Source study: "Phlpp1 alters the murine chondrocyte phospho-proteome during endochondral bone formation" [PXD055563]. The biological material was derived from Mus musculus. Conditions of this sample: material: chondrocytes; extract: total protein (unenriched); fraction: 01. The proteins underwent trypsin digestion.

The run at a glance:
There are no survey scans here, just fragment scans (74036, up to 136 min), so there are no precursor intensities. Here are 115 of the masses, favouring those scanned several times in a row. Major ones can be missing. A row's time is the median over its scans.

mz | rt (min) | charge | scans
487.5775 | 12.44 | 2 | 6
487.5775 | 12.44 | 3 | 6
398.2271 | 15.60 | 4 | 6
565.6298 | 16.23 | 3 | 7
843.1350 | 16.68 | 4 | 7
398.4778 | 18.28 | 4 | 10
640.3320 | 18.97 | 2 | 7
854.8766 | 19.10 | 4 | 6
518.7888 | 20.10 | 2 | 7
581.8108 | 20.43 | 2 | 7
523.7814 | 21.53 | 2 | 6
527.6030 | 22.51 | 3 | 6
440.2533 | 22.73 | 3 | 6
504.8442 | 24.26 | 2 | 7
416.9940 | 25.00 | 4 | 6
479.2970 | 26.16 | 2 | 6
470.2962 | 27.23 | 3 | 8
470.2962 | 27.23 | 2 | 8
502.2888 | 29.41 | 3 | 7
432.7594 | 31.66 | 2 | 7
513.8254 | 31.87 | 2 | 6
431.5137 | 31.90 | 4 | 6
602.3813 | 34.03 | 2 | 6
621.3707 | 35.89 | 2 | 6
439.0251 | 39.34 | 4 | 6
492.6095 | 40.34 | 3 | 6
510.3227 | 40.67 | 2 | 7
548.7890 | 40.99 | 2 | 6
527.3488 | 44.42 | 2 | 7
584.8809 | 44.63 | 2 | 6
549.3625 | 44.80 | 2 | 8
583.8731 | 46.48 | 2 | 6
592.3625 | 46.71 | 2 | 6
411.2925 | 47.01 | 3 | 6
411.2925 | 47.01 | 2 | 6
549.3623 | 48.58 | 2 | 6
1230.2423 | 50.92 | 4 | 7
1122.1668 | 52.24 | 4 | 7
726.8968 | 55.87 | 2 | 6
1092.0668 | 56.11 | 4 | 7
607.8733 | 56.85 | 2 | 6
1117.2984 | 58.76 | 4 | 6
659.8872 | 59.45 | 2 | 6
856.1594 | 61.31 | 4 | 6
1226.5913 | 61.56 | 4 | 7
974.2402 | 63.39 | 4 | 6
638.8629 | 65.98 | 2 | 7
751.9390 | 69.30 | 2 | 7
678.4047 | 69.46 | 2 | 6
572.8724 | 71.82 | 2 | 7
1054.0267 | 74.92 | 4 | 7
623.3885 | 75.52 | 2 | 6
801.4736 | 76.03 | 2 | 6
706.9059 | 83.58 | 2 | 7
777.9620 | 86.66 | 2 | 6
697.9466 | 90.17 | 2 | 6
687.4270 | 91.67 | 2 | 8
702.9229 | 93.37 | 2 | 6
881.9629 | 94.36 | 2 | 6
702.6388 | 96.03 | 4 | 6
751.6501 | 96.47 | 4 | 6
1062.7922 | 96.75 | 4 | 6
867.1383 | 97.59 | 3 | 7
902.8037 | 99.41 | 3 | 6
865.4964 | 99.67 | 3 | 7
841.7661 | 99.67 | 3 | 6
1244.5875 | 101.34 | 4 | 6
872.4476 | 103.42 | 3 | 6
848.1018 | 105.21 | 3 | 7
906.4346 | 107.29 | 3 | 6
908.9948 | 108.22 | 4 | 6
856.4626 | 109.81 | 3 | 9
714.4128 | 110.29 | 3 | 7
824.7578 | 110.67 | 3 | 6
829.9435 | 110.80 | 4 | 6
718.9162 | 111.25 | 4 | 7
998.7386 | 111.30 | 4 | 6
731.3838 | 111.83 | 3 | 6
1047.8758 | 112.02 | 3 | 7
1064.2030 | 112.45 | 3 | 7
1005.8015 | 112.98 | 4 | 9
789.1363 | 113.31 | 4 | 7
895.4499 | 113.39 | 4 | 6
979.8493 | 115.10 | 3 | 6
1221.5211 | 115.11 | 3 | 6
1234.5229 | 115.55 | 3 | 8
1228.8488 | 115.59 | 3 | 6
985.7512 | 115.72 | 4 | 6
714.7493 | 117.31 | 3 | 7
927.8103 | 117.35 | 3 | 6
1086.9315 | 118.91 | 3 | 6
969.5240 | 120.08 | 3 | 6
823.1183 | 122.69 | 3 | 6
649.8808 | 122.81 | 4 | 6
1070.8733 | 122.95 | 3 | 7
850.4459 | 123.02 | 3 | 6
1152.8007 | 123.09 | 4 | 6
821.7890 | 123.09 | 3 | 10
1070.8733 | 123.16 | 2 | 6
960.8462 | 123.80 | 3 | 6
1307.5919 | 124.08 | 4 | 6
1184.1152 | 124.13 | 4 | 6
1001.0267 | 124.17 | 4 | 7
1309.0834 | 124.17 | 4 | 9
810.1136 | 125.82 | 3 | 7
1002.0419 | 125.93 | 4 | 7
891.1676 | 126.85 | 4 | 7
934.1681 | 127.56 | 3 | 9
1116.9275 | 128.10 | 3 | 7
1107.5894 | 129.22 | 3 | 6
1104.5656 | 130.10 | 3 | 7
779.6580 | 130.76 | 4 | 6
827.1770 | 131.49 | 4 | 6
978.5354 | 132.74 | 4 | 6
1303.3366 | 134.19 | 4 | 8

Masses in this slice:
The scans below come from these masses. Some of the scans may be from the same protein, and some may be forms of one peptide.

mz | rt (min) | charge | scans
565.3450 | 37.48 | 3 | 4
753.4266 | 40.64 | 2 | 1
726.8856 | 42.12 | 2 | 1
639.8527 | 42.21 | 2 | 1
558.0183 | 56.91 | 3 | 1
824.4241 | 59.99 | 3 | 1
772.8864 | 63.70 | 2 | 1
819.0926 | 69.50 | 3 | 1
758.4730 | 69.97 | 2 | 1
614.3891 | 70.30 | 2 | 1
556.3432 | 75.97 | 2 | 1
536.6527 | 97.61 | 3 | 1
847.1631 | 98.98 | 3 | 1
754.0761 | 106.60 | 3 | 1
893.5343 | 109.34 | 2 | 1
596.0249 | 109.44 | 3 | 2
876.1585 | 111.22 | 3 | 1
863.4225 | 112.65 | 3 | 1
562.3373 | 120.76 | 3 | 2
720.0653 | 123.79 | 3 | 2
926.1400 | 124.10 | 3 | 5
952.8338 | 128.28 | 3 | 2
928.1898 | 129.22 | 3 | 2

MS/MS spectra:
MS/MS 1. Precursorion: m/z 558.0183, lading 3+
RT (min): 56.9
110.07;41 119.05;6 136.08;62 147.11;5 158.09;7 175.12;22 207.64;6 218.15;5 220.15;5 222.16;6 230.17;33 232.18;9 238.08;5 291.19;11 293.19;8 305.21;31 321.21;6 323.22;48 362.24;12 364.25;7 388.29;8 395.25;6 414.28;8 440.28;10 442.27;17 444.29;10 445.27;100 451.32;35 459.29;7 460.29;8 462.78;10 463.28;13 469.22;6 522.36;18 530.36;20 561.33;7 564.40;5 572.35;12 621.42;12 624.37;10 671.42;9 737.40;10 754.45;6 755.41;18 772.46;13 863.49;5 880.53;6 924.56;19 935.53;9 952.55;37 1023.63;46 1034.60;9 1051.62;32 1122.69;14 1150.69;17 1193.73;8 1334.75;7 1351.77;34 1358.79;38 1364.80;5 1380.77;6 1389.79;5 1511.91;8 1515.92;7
Peptide: [+304.2071]-RQVTYVVAK[+304.2071] - near certain
What each peak is: immonium Y 136.08; intact tag 305.21; b4++ 395.25; y1 451.32; y2 522.36; b2-NH3 572.35; y3 621.42; b3-NH3 671.42; b4-NH3 772.46; a5 924.56; b5-NH3 935.53; b5 952.55; a6 1023.63; b6-NH3 1034.60; b6 1051.62; a7 1122.69; b7 1150.69

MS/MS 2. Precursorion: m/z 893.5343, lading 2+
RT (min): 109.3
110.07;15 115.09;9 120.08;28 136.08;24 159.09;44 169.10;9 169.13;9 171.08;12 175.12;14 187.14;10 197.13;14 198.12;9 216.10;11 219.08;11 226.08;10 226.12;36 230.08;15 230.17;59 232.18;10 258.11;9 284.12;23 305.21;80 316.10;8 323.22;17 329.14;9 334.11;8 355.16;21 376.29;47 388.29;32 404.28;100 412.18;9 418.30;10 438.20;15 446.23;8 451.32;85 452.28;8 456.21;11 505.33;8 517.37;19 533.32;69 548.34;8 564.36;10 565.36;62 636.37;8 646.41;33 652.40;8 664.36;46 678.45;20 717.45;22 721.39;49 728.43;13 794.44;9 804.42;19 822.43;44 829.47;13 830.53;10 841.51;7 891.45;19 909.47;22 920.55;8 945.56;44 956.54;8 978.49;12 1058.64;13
Peptide: [+304.2071]-VLEALDLYNK[+304.2071] - near certain
What each peak is: immonium Y 136.08; intact tag 305.21; a1 376.29; b1 404.28; y1 451.32; b2 517.37; y2-NH3 548.34; y2 565.36; b3 646.41; b4 717.45; y3 728.43; b5 830.53; y4 841.51; b6 945.56; y5 956.54; b7 1058.64
Another precursor seems to contribute: [+304.2071]-VEMGTSSQNDVDMSWIPQETLNQINK[+304.2071] (4+), giving b2 533.32; b3 664.36; y3 678.45; b4 721.39; b5 822.43; b6 909.47; y5 920.55

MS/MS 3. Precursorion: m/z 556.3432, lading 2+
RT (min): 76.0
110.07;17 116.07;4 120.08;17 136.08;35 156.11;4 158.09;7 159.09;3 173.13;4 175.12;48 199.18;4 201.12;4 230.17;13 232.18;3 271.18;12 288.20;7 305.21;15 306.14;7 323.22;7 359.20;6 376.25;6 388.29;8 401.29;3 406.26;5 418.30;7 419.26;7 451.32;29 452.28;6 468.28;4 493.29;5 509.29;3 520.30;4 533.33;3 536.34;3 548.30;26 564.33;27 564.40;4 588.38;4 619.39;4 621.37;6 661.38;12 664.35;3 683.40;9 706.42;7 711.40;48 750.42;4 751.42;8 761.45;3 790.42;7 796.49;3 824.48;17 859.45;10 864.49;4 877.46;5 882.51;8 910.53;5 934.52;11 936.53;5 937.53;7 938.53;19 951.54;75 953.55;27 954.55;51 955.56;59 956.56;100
Peptide: [+304.2071]-TSAFILR - near certain
What each peak is: immonium F 120.08; y1-NH3 158.09; y1 175.12; y2-NH3 271.18; y2 288.20; intact tag 305.21; int. SAF 306.14; y3 401.29; b1 406.26; b2 493.29; a3 536.34; b3 564.33; y5 619.39; a4 683.40; y6 706.42; b4 711.40; a5 796.49; b5 824.48

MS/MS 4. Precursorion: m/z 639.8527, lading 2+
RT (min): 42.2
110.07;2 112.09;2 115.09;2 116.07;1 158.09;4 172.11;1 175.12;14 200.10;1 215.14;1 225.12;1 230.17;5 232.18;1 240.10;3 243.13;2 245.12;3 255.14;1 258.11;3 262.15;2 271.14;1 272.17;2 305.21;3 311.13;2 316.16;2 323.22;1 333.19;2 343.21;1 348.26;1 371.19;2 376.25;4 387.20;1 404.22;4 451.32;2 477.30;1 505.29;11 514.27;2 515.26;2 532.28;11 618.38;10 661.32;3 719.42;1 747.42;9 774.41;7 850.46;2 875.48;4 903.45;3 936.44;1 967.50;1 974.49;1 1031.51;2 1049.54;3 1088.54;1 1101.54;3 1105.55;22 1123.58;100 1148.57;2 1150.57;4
Peptide: [+304.2071]-AEIEQAASR - near certain
What each peak is: immonium R-NH3 112.09; y1-NH3 158.09; y1 175.12; y2-NH3 245.12; y2 262.15; int. QAA 271.14; intact tag 305.21; y3-NH3 316.16; y3 333.19; a1 348.26; int. IEQ 371.19; b1 376.25; y4-NH3 387.20; y4 404.22; a2 477.30; b2 505.29; y5-H2O 514.27; y5-NH3 515.26; y5 532.28; b3 618.38; y6 661.32; a4 719.42; b4 747.42; y7 774.41; b5 875.48; y8 903.45

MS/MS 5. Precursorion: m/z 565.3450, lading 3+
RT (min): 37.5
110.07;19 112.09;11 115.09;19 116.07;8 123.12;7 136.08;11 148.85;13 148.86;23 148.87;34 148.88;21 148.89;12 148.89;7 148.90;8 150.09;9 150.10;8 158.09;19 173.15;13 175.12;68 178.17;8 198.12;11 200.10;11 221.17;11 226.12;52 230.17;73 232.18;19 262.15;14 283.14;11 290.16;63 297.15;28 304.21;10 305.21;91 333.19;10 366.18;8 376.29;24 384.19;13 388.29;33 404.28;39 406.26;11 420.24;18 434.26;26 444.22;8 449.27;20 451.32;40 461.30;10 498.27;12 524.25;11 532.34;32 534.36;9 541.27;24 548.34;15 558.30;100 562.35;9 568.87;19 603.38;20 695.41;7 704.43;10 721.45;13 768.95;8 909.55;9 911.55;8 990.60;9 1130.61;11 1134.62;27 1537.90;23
Peptide: [+304.2071]-VQATK[+304.2071]PQASR - near certain
What each peak is: immonium R-NH3 112.09; y1-NH3 158.09; y1 175.12; y2 262.15; int. PQA 297.15; intact tag 305.21; y3 333.19; a1 376.29; int. PQAS 384.19; b1 404.28; y4-NH3 444.22; b2 532.34; y5-NH3 541.27; y5 558.30; b5++ 568.87; b3 603.38; b4 704.43; y6 990.60

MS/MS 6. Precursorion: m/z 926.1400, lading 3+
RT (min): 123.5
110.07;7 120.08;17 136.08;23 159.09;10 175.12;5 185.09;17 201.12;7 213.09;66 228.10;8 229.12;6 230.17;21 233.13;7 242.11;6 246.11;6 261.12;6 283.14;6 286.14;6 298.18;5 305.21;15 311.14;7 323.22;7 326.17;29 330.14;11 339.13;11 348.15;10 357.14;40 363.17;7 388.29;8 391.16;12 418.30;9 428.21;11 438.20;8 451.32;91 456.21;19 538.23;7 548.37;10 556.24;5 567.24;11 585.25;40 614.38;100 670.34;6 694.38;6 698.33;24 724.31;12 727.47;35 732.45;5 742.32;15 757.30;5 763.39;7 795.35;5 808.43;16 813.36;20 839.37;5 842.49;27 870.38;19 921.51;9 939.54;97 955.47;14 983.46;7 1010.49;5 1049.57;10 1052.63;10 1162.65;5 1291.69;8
Peptide: SGTYFWPGSDVEIDGILPDIYK[+304.2071] - very likely
What each peak is: immonium F 120.08; immonium Y 136.08; immonium W 159.09; int. PD-CO 185.09; int. VE-CO 201.12; int. PD 213.09; b3-H2O 228.10; int. VE 229.12; int. PGS 242.11; b3 246.11; int. YF-CO 283.14; int. IDG 286.14; intact tag 305.21; int. YF 311.14; int. LPD 326.17; int. PGSD 357.14; b4-H2O 391.16; y1 451.32; int. PGSDV 456.21; b5-H2O 538.23; b5 556.24; int. PGSDVE 585.25; y2 614.38; b6-H2O 724.31; y3 727.47; b6 742.32; b7 839.37; y4 842.49; y5 939.54; y6 1052.63

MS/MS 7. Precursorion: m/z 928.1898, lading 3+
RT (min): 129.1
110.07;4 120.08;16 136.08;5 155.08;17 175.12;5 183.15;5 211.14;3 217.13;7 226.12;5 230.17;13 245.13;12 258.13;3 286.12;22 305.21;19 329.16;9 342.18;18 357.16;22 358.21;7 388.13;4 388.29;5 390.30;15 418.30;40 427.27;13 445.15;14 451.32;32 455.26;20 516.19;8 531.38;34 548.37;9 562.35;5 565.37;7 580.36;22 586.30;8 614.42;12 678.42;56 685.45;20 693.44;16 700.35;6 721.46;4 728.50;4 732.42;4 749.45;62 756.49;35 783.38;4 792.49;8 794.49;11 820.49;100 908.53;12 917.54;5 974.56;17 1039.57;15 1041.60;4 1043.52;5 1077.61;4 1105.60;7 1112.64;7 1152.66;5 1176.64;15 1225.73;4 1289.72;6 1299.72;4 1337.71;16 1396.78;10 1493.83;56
Peptide: [+304.2071]-ILM[+15.9949]AAPGMAIPPFIMNTLEK[+304.2071] - near certain
What each peak is: immonium F 120.08; int. PG 155.08; int. IP-CO 183.15; int. IP 211.14; int. PF-CO 217.13; int. APG 226.12; int. PF 245.13; int. PGM 286.12; intact tag 305.21; int. PPF 342.18; int. APGM 357.16; int. PFI 358.21; a1 390.30; b1 418.30; y1 451.32; int. IPPF 455.26; b2 531.38; y2-H2O 562.35; y2 580.36; int. PPFIM 586.30; b3-CH4SO 614.42; b3 678.42; b4-CH4SO 685.45; y3 693.44; int. PPFIMN 700.35; a4 721.46; b4 749.45; b5-CH4SO 756.49; a5 792.49; y4 794.49; b5 820.49; y5 908.53; b6 917.54; b7 974.56; y6 1039.57; b8-CH4SO 1041.60; a8 1077.61; b8 1105.60; b9-CH4SO 1112.64; y7 1152.66; b9 1176.64; b10-CH4SO 1225.73; b10 1289.72; y8 1299.72; y9 1396.78; y10 1493.83

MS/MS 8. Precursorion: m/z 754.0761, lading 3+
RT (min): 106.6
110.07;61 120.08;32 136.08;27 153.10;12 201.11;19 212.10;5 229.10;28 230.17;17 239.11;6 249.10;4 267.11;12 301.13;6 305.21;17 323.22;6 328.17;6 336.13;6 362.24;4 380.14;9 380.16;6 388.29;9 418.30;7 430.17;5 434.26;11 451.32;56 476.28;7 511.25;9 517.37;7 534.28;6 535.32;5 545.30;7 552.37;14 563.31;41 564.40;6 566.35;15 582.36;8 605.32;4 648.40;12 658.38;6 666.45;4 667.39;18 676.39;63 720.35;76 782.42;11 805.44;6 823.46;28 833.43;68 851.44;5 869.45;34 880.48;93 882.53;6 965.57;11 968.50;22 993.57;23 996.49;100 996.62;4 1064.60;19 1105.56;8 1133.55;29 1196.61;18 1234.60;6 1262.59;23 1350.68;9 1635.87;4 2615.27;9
Peptide: [+304.2071]-GNSIFGLAPMVSDTDK[+304.2071] - near certain
What each peak is: immonium F 120.08; int. PM-CO 201.11; int. PM 229.10; intact tag 305.21; int. PMV 328.17; b1 362.24; y1 451.32; b2 476.28; a3 535.32; b3-H2O 545.30; b3 563.31; y2 566.35; a4 648.40; b4-H2O 658.38; y3 667.39; b4 676.39; y4 782.42; b5 823.46; y5-H2O 851.44; y5 869.45; b6 880.48; a7 965.57; b7 993.57; b8 1064.60; y8 1196.61

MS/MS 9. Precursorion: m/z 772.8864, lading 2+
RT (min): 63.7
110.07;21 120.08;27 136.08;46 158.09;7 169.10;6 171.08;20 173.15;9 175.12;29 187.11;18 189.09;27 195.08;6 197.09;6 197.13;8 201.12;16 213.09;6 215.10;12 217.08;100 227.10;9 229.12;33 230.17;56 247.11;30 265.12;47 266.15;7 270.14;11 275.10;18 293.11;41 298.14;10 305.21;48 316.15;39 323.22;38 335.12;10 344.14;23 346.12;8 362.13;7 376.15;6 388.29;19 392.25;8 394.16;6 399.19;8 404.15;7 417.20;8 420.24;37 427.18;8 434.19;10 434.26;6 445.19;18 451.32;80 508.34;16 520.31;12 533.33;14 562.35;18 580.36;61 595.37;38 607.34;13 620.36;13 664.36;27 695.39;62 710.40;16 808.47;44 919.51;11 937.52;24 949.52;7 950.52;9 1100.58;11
Peptide: TDVEYELDEK[+304.2071] - near certain
What each peak is: immonium Y 136.08; a2 189.09; b2 217.08; b3-H2O 298.14; intact tag 305.21; b3 316.15; int. DVE 344.14; a4 417.20; b4-H2O 427.18; b4 445.19; y1 451.32; y2-H2O 562.35; y2 580.36; y3 695.39; y4 808.47; y5-H2O 919.51; y5 937.52; y6 1100.58

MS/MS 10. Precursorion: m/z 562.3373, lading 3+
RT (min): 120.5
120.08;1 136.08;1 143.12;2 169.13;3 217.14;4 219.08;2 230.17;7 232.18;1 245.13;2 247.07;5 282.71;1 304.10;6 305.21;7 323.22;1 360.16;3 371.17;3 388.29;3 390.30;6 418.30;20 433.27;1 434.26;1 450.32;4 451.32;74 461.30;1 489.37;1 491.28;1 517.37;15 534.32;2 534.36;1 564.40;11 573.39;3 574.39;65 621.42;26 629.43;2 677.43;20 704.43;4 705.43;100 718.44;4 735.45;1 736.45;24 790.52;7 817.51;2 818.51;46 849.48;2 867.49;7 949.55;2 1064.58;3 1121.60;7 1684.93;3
Peptide: [+304.2071]-LVGMLMDGLK[+304.2071] - near certain
What each peak is: int. ML-CO 217.14; int. MD-CO 219.08; int. ML 245.13; int. MD 247.07; y2++ 282.71; int. MDG 304.10; intact tag 305.21; int. LMD 360.16; a1 390.30; b1 418.30; y1 451.32; a2 489.37; b2 517.37; y2 564.40; b3 574.39; y3 621.42; a4 677.43; b4 705.43; y4-H2O 718.44; y4 736.45; a5 790.52; b5 818.51; y5-H2O 849.48; y5 867.49; b6 949.55; b7 1064.58; b8 1121.60

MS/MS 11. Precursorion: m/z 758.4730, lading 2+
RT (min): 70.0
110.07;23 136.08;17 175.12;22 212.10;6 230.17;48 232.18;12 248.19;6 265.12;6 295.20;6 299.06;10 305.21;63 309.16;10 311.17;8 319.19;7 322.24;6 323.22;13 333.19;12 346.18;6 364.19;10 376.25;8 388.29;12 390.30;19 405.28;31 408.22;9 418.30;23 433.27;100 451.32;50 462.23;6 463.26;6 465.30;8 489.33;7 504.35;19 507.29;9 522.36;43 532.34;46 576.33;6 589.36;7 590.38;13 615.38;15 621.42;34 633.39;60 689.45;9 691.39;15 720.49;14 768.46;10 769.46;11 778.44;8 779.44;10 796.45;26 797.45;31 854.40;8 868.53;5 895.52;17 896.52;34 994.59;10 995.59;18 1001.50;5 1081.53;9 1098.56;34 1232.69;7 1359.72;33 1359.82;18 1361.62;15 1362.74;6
Against scan 1, the neutral mass is about 156.10 Da lighter. The peaks in common include that scan's y1, y2 and y3. Shifted by that mass: scan 1's b5 to 796.45 (b4 here), b6 to 895.52 (b5 here), b7 to 994.59 (b6 here).
Peptide: [+304.2071]-QVTYVVAK[+304.2071] - near certain
What each peak is: immonium Y 136.08; int. TY 265.12; intact tag 305.21; int. VTY-H2O 346.18; int. VTY 364.19; a1 405.28; b1 433.27; y1 451.32; int. VTYV 463.26; a2 504.35; y2 522.36; b2 532.34; b3-H2O 615.38; y3 621.42; b3 633.39; y4 720.49; a4 768.46; b4-H2O 778.44; b4 796.45; b5 895.52; b6 994.59

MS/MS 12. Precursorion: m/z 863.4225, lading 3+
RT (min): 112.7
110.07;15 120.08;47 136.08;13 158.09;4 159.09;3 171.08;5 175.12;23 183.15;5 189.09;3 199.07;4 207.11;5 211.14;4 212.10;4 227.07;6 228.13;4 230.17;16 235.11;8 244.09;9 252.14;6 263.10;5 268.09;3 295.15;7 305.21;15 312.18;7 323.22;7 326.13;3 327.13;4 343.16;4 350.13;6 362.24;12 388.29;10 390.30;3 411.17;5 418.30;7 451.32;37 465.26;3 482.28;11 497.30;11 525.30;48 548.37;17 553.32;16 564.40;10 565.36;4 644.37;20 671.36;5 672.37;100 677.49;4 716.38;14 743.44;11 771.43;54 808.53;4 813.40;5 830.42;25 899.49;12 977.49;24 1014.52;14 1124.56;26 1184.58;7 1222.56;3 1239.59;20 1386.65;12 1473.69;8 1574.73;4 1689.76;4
Peptide: [+304.2071]-GYFVQDTSFDFFNYAGLHR - near certain
What each peak is: immonium H 110.07; immonium F 120.08; immonium Y 136.08; y1-NH3 158.09; int. TS-H2O 171.08; y1 175.12; int. TS 189.09; int. SF-CO 207.11; int. VQ 228.13; int. SF 235.11; int. QD 244.09; int. FD 263.10; y2-NH3 295.15; intact tag 305.21; y2 312.18; int. VQD 343.16; int. SFD 350.13; b1 362.24; y4-NH3 465.26; y4 482.28; a2 497.30; b2 525.30; y5 553.32; a3 644.37; b3 672.37; y6 716.38; a4 743.44; b4 771.43; y7-NH3 813.40; y7 830.42; b5 899.49; y8 977.49; b6 1014.52; y9 1124.56; b8-H2O 1184.58; y10-NH3 1222.56; y10 1239.59; y11 1386.65; y12 1473.69; y13 1574.73; y14 1689.76

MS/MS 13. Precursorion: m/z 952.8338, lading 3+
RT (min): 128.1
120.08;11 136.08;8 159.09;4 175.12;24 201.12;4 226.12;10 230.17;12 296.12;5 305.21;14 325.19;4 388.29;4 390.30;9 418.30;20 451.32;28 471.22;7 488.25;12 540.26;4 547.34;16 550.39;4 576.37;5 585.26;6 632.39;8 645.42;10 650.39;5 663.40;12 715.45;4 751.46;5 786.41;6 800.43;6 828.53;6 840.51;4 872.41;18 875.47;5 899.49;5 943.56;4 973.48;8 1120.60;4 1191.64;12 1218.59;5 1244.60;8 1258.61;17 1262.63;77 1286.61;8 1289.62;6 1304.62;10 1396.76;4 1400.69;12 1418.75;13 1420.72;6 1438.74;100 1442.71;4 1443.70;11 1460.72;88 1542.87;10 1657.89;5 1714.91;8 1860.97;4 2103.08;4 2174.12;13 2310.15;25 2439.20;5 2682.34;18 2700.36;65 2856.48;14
Peptide: [+304.2071]-IEPLTFYLDPQWQLALNPSER plus a sodium ion in place of a proton (+21.982 Da), site not determined - toss-up
What each peak is: immonium F 120.08; immonium Y 136.08; immonium W 159.09; y1 175.12; intact tag 305.21; int. LNP 325.19; a1 390.30; b1 418.30; y4-NH3 471.22; y4 488.25; int. PQWQ 540.26; b2 547.34; y5-NH3 585.26; y7 786.41; b5-H2O 840.51; y8 899.49; b9 1418.75; y12 1438.74; y19 2310.15; y20 2439.20; p 2856.48

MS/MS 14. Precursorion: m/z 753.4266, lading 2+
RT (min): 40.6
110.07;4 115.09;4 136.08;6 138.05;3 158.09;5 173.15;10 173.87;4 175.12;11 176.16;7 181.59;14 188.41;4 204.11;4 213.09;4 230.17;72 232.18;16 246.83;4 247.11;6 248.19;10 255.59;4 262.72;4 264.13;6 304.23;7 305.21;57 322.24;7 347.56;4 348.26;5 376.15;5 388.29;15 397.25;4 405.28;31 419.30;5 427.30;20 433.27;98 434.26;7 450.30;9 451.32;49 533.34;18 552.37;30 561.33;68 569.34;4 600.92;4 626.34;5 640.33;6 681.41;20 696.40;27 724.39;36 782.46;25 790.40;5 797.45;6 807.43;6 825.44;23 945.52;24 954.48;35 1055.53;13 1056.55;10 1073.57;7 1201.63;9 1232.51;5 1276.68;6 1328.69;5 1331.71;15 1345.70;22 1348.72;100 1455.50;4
Peptide: [+304.2071]-QQYTETK[+304.2071] - near certain
What each peak is: immonium Y 136.08; intact tag 305.21; a1 405.28; b1 433.27; y1 451.32; a2 533.34; y2 552.37; b2 561.33; y3 681.41; a3 696.40; b3 724.39; y4 782.46; a4 797.45; b4-H2O 807.43; b4 825.44; y5 945.52; b5 954.48; b6 1055.53; y6-NH3 1056.55; y6 1073.57

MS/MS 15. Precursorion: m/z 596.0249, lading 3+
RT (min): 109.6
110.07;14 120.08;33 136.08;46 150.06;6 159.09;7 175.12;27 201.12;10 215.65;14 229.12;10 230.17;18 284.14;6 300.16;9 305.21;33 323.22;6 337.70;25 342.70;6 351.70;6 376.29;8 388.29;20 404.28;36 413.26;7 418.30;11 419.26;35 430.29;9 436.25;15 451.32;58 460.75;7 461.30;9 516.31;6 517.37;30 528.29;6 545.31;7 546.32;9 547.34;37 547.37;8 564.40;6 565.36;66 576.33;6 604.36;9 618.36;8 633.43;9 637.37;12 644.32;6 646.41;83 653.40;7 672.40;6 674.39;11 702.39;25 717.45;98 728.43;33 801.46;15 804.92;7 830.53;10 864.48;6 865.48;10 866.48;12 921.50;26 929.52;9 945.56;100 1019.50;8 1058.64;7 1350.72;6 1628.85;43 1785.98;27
Same neutral mass as scan 2, at another charge and at about the same time. The peaks in common include scan 2's b3, b4, b5, b6, b7, y1, y2 and y3.
Peptide: [+304.2071]-VLEALDLYNK[+304.2071] - near certain
What each peak is: immonium Y 136.08; int. LD-CO 201.12; int. LD 229.12; int. ALD 300.16; intact tag 305.21; a1 376.29; b1 404.28; y1 451.32; b2 517.37; y2 565.36; b3 646.41; b4 717.45; y3 728.43; b5 830.53; b6 945.56; b7 1058.64

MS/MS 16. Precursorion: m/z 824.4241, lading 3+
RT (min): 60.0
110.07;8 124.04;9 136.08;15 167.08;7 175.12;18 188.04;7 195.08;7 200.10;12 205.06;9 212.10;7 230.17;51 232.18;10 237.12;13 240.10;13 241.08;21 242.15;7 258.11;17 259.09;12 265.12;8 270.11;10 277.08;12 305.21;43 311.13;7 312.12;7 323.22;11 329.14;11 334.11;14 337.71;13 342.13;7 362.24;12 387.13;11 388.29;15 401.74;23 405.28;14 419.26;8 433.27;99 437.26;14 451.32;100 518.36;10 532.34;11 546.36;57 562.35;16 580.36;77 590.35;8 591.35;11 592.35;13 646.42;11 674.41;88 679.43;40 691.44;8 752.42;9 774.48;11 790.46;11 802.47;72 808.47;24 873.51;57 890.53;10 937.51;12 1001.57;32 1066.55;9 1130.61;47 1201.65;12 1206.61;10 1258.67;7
Peptide: [+304.2071]-QLQQAQEAGM[+15.9949]EEEVEK[+304.2071] - near certain
What each peak is: int. QA 200.10; int. GM[+15.9949] 205.06; int. QE-H2O 240.10; int. EE-H2O 241.08; int. LQ 242.15; int. QE 258.11; int. EE 259.09; int. M[+15.9949]E 277.08; intact tag 305.21; int. AQE-H2O 311.13; int. AQE 329.14; int. GM[+15.9949]E 334.11; a1 405.28; b1 433.27; y1 451.32; a2 518.36; b2 546.36; y2-H2O 562.35; y2 580.36; a3 646.42; b3 674.41; y3 679.43; a4 774.48; y4-H2O 790.46; b4 802.47; y4 808.47; b5 873.51; y5 937.51; b6 1001.57; y6 1066.55; b7 1130.61; b8 1201.65; y8-CH4SO 1206.61; b9 1258.67

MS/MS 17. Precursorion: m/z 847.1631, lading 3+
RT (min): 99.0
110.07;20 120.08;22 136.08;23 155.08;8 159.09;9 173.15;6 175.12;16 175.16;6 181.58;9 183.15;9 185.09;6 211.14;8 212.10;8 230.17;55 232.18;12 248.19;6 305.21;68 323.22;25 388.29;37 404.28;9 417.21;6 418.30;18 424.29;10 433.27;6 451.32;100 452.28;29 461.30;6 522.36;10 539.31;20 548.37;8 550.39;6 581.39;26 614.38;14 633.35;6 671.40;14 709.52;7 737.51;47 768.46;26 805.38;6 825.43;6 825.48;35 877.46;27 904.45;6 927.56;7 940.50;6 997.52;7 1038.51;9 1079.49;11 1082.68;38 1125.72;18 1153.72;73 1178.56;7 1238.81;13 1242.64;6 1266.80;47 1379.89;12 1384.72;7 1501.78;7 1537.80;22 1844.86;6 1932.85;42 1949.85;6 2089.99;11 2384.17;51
Peptide: [+304.2071]-K[+304.2071]PFTAILYGN[+0.9840]GPGYK[+304.2071] - very likely
What each peak is: immonium F 120.08; immonium Y 136.08; int. GPG 212.10; intact tag 305.21; int. PFTA 417.21; y1 451.32; y2 614.38; y3 671.40; a1 709.52; b1 737.51; y4 768.46; y5 825.48; y6 940.50; y7 997.52; b4 1082.68; a5 1125.72; b5 1153.72; a6 1238.81; b6 1266.80; b7 1379.89

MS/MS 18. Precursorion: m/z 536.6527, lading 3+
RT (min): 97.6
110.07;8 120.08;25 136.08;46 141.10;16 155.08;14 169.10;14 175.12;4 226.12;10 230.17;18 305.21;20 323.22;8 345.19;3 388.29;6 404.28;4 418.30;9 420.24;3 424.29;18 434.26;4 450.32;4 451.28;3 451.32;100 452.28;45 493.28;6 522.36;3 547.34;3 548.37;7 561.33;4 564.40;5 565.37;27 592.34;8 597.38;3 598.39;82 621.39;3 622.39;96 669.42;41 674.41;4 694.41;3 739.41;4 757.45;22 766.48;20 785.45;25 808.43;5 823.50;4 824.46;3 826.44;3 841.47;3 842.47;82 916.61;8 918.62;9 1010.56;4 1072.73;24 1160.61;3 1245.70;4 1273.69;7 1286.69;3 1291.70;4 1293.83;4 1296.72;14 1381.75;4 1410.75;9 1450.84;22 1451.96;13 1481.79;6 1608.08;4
Peptide: [+304.2071]-FIGYGPAFK[+304.2071] - near certain
What each peak is: immonium F 120.08; immonium Y 136.08; int. PA-CO 141.10; int. GP 155.08; int. PA 169.10; int. GPA 226.12; intact tag 305.21; a1 424.29; y1 451.32; b1 452.28; b2 565.37; y2 598.39; b3 622.39; y3 669.42; a4 757.45; y4 766.48; b4 785.45; y5 823.50; b5-H2O 824.46; b5 842.47; b7 1010.56

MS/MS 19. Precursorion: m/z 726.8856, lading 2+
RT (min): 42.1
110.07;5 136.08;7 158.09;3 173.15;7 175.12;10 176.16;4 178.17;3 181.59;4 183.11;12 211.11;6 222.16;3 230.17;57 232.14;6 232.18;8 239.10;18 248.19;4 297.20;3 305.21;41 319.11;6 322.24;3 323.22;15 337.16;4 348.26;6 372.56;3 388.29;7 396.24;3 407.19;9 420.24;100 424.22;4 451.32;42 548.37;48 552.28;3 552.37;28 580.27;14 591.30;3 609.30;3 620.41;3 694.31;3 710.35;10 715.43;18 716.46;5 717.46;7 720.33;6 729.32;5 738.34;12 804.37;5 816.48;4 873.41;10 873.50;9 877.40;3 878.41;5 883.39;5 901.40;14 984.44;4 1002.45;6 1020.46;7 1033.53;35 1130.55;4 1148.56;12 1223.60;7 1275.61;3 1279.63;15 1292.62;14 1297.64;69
Peptide: [+304.2071]-N[+0.9840]C[+57.0215]GTYTK[+304.2071] - near certain
What each peak is: immonium Y 136.08; intact tag 305.21; int. C[+57.0215]GT 319.11; b1 420.24; y1 451.32; a2 552.28; y2 552.37; b2 580.27; a3 609.30; a4 710.35; y3 715.43; b4-H2O 720.33; b4 738.34; y4 816.48; a5 873.41; y5 873.50; b5-H2O 883.39; b5 901.40; b6-H2O 984.44; b6 1002.45; y6 1033.53

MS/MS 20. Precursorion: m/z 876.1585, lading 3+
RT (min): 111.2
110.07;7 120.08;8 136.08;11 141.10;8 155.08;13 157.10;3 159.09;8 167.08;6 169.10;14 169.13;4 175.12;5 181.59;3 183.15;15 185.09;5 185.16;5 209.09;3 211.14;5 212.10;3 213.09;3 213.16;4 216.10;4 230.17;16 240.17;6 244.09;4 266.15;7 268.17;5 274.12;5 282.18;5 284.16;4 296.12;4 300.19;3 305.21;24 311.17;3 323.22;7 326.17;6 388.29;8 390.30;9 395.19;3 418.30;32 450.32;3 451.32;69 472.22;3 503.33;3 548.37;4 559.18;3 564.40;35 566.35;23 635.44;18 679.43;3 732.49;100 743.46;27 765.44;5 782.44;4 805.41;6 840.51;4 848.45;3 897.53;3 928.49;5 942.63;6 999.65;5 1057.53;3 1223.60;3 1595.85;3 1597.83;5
Peptide: IVSWSQAGVEPSVMGVGPIPAIK[+304.2071] - very likely
What each peak is: int. PA-CO 141.10; int. GP 155.08; int. GV 157.10; immonium W 159.09; int. PS-H2O 167.08; int. PA 169.10; int. PI-CO 183.15; int. PS 185.09; a2 185.16; int. PI 211.14; b2 213.16; int. SQ 216.10; int. PSV-H2O 266.15; int. GPI 268.17; int. SW 274.12; b3-H2O 282.18; int. PSV 284.16; b3 300.19; intact tag 305.21; int. GVGP 311.17; int. VEP 326.17; y1 451.32; int. PSVMG 472.22; y2 564.40; y3 635.44; y4 732.49; b9 928.49; y6 942.63; y7 999.65; b10 1057.53; b12-H2O 1223.60

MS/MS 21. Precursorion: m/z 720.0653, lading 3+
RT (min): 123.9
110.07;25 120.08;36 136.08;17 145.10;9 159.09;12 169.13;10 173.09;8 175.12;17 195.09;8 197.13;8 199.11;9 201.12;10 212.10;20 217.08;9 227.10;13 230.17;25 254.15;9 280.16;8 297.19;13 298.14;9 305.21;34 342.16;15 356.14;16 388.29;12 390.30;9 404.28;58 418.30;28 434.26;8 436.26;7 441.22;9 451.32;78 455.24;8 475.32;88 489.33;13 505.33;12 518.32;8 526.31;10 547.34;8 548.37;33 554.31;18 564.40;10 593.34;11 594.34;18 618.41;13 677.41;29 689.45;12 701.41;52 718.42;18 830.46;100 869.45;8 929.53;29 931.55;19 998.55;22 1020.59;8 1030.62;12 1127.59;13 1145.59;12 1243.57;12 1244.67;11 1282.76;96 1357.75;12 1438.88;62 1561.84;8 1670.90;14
Peptide: [+304.2071]-VAPEEVSEVIFGHVLTAG - near certain
What each peak is: immonium H 110.07; immonium F 120.08; int. APE 298.14; intact tag 305.21; int. FGH 342.16; int. PEE 356.14; b1 404.28; int. FGHV 441.22; int. IFGH 455.24; b2 475.32; b4 701.41; b5 830.46; b6 929.53; b7-H2O 998.55; b8-H2O 1127.59; b8 1145.59; b9 1244.67; b10 1357.75; b12 1561.84

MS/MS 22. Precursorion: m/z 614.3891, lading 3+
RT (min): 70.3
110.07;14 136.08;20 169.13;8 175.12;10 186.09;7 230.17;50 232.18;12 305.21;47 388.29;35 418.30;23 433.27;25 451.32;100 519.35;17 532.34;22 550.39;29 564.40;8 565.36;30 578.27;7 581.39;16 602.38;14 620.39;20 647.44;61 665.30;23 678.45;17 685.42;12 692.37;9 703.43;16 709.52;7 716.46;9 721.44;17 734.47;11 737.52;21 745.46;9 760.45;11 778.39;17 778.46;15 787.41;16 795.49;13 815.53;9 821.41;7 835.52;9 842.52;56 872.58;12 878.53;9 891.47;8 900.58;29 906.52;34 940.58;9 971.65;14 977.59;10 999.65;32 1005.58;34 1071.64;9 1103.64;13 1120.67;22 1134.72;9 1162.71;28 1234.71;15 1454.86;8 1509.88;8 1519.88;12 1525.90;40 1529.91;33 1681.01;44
Peptide: [+304.2071]-K[+304.2071]YVYLNK[+304.2071] at M+1 - near certain
What each peak is: immonium Y 136.08; intact tag 305.21; y1 451.32; y2 565.36; y3 678.45; a1 709.52; b1 737.52; a2 872.58; b2 900.58; y5 940.58; a3 971.65; b3 999.65; y6 1103.64; a4 1134.72; b4 1162.71

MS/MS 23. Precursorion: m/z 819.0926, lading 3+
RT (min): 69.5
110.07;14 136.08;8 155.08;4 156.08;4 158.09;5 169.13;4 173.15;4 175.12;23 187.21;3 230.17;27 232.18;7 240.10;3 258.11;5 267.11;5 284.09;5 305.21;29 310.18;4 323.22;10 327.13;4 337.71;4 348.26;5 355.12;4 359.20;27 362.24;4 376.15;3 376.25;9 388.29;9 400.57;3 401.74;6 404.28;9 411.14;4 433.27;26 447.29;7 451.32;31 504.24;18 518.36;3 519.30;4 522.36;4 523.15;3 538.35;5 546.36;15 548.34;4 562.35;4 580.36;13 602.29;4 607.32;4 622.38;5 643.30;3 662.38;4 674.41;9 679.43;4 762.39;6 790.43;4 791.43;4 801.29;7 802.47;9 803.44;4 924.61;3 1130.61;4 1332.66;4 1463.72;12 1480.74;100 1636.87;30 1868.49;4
Compared with scan 16, the neutral mass is about 15.99 Da lighter. Shared peaks include that scan's b1, b2, b3, b4, b7, y1, y2 and y3.
Peptide: [+304.2071]-QLQQAQEAGMEEEVEK[+304.2071] - near certain
What each peak is: intact tag 305.21; b1 433.27; y1 451.32; a2 518.36; b2 546.36; y2-H2O 562.35; y2 580.36; b3 674.41; y3 679.43; b4 802.47; b7 1130.61

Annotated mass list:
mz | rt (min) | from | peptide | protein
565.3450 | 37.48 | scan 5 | [+304.2071]-VQATK[+304.2071]PQASR | Ftsj3
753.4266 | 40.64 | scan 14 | [+304.2071]-QQYTETK[+304.2071] | Stam2
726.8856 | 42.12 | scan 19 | [+304.2071]-N[+0.9840]C[+57.0215]GTYTK[+304.2071] | Enpp1
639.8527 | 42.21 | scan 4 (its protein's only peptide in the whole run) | [+304.2071]-AEIEQAASR | Txndc11 (rests on one peptide)
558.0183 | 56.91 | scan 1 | [+304.2071]-RQVTYVVAK[+304.2071] | Ftsj3
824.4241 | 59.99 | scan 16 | [+304.2071]-QLQQAQEAGM[+15.9949]EEEVEK[+304.2071] | Fen1
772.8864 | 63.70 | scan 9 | TDVEYELDEK[+304.2071] | Alpl
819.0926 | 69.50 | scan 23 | [+304.2071]-QLQQAQEAGMEEEVEK[+304.2071] | Fen1
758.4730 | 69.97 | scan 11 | [+304.2071]-QVTYVVAK[+304.2071] | Ftsj3
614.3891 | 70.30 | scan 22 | [+304.2071]-K[+304.2071]YVYLNK[+304.2071] at M+1 | Enpp1
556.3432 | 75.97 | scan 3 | [+304.2071]-TSAFILR | Gusb
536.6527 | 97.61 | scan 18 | [+304.2071]-FIGYGPAFK[+304.2071] | Enpp1
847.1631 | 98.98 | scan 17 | [+304.2071]-K[+304.2071]PFTAILYGN[+0.9840]GPGYK[+304.2071] | Alpl
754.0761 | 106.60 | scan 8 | [+304.2071]-GNSIFGLAPMVSDTDK[+304.2071] | Alpl
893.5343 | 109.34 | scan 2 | [+304.2071]-VLEALDLYNK[+304.2071] | Stam2
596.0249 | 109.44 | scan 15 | [+304.2071]-VLEALDLYNK[+304.2071] | Stam2
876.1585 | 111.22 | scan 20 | IVSWSQAGVEPSVMGVGPIPAIK[+304.2071] | Acat2
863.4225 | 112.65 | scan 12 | [+304.2071]-GYFVQDTSFDFFNYAGLHR | Gusb
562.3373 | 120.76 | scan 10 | [+304.2071]-LVGMLMDGLK[+304.2071] | Enpp1
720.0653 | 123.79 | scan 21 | [+304.2071]-VAPEEVSEVIFGHVLTAG | Acat2
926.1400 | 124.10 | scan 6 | SGTYFWPGSDVEIDGILPDIYK[+304.2071] | Enpp1
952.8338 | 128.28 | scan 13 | [+304.2071]-IEPLTFYLDPQWQLALNPSER with a sodium ion in place of a proton (+21.982 Da); the site is not settled (only a guess) | Enpp1, if the peptide is right
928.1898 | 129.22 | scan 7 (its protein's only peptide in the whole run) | [+304.2071]-ILM[+15.9949]AAPGMAIPPFIMNTLEK[+304.2071] | Sfxn1 (rests on one peptide)

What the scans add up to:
- Scans 1, 5 and 11: 3 peptides of pre-rRNA 2'-O-ribose RNA methyltransferase FTSJ3 (Ftsj3, Q9DBE9). These scans cover residues 178-187 and 787-795 of its 838 residues.
- Scans 2, 14 and 15: 2 peptides of Signal transducing adapter molecule 2 (Stam2, O88811). These scans cover residues 183-189 and 354-363 of its 523 residues.
- Scans 3 and 12: 2 peptides of Beta-glucuronidase (Gusb, P12265). These scans cover residues 197-215 and 613-619 of its 648 residues.
- Scans 6, 10, 18, 19 and 22: 5 peptides of Ectonucleotide pyrophosphatase/phosphodiesterase family member 1 (Enpp1, P06802). These scans cover residues 222-228, 299-320, 381-390, 415-421 and 530-538 of its 906 residues. Scan 13 may belong here too.
- Scans 8, 9 and 17: 3 peptides of Alkaline phosphatase, tissue-nonspecific isozyme (Alpl, P09242). These scans cover residues 232-241 and 392-422 of its 524 residues.
- Scans 20 and 21: 2 peptides of Acetyl-CoA acetyltransferase, cytosolic (Acat2, Q8CAY6). These scans cover residues 47-64 and 280-302 of its 397 residues.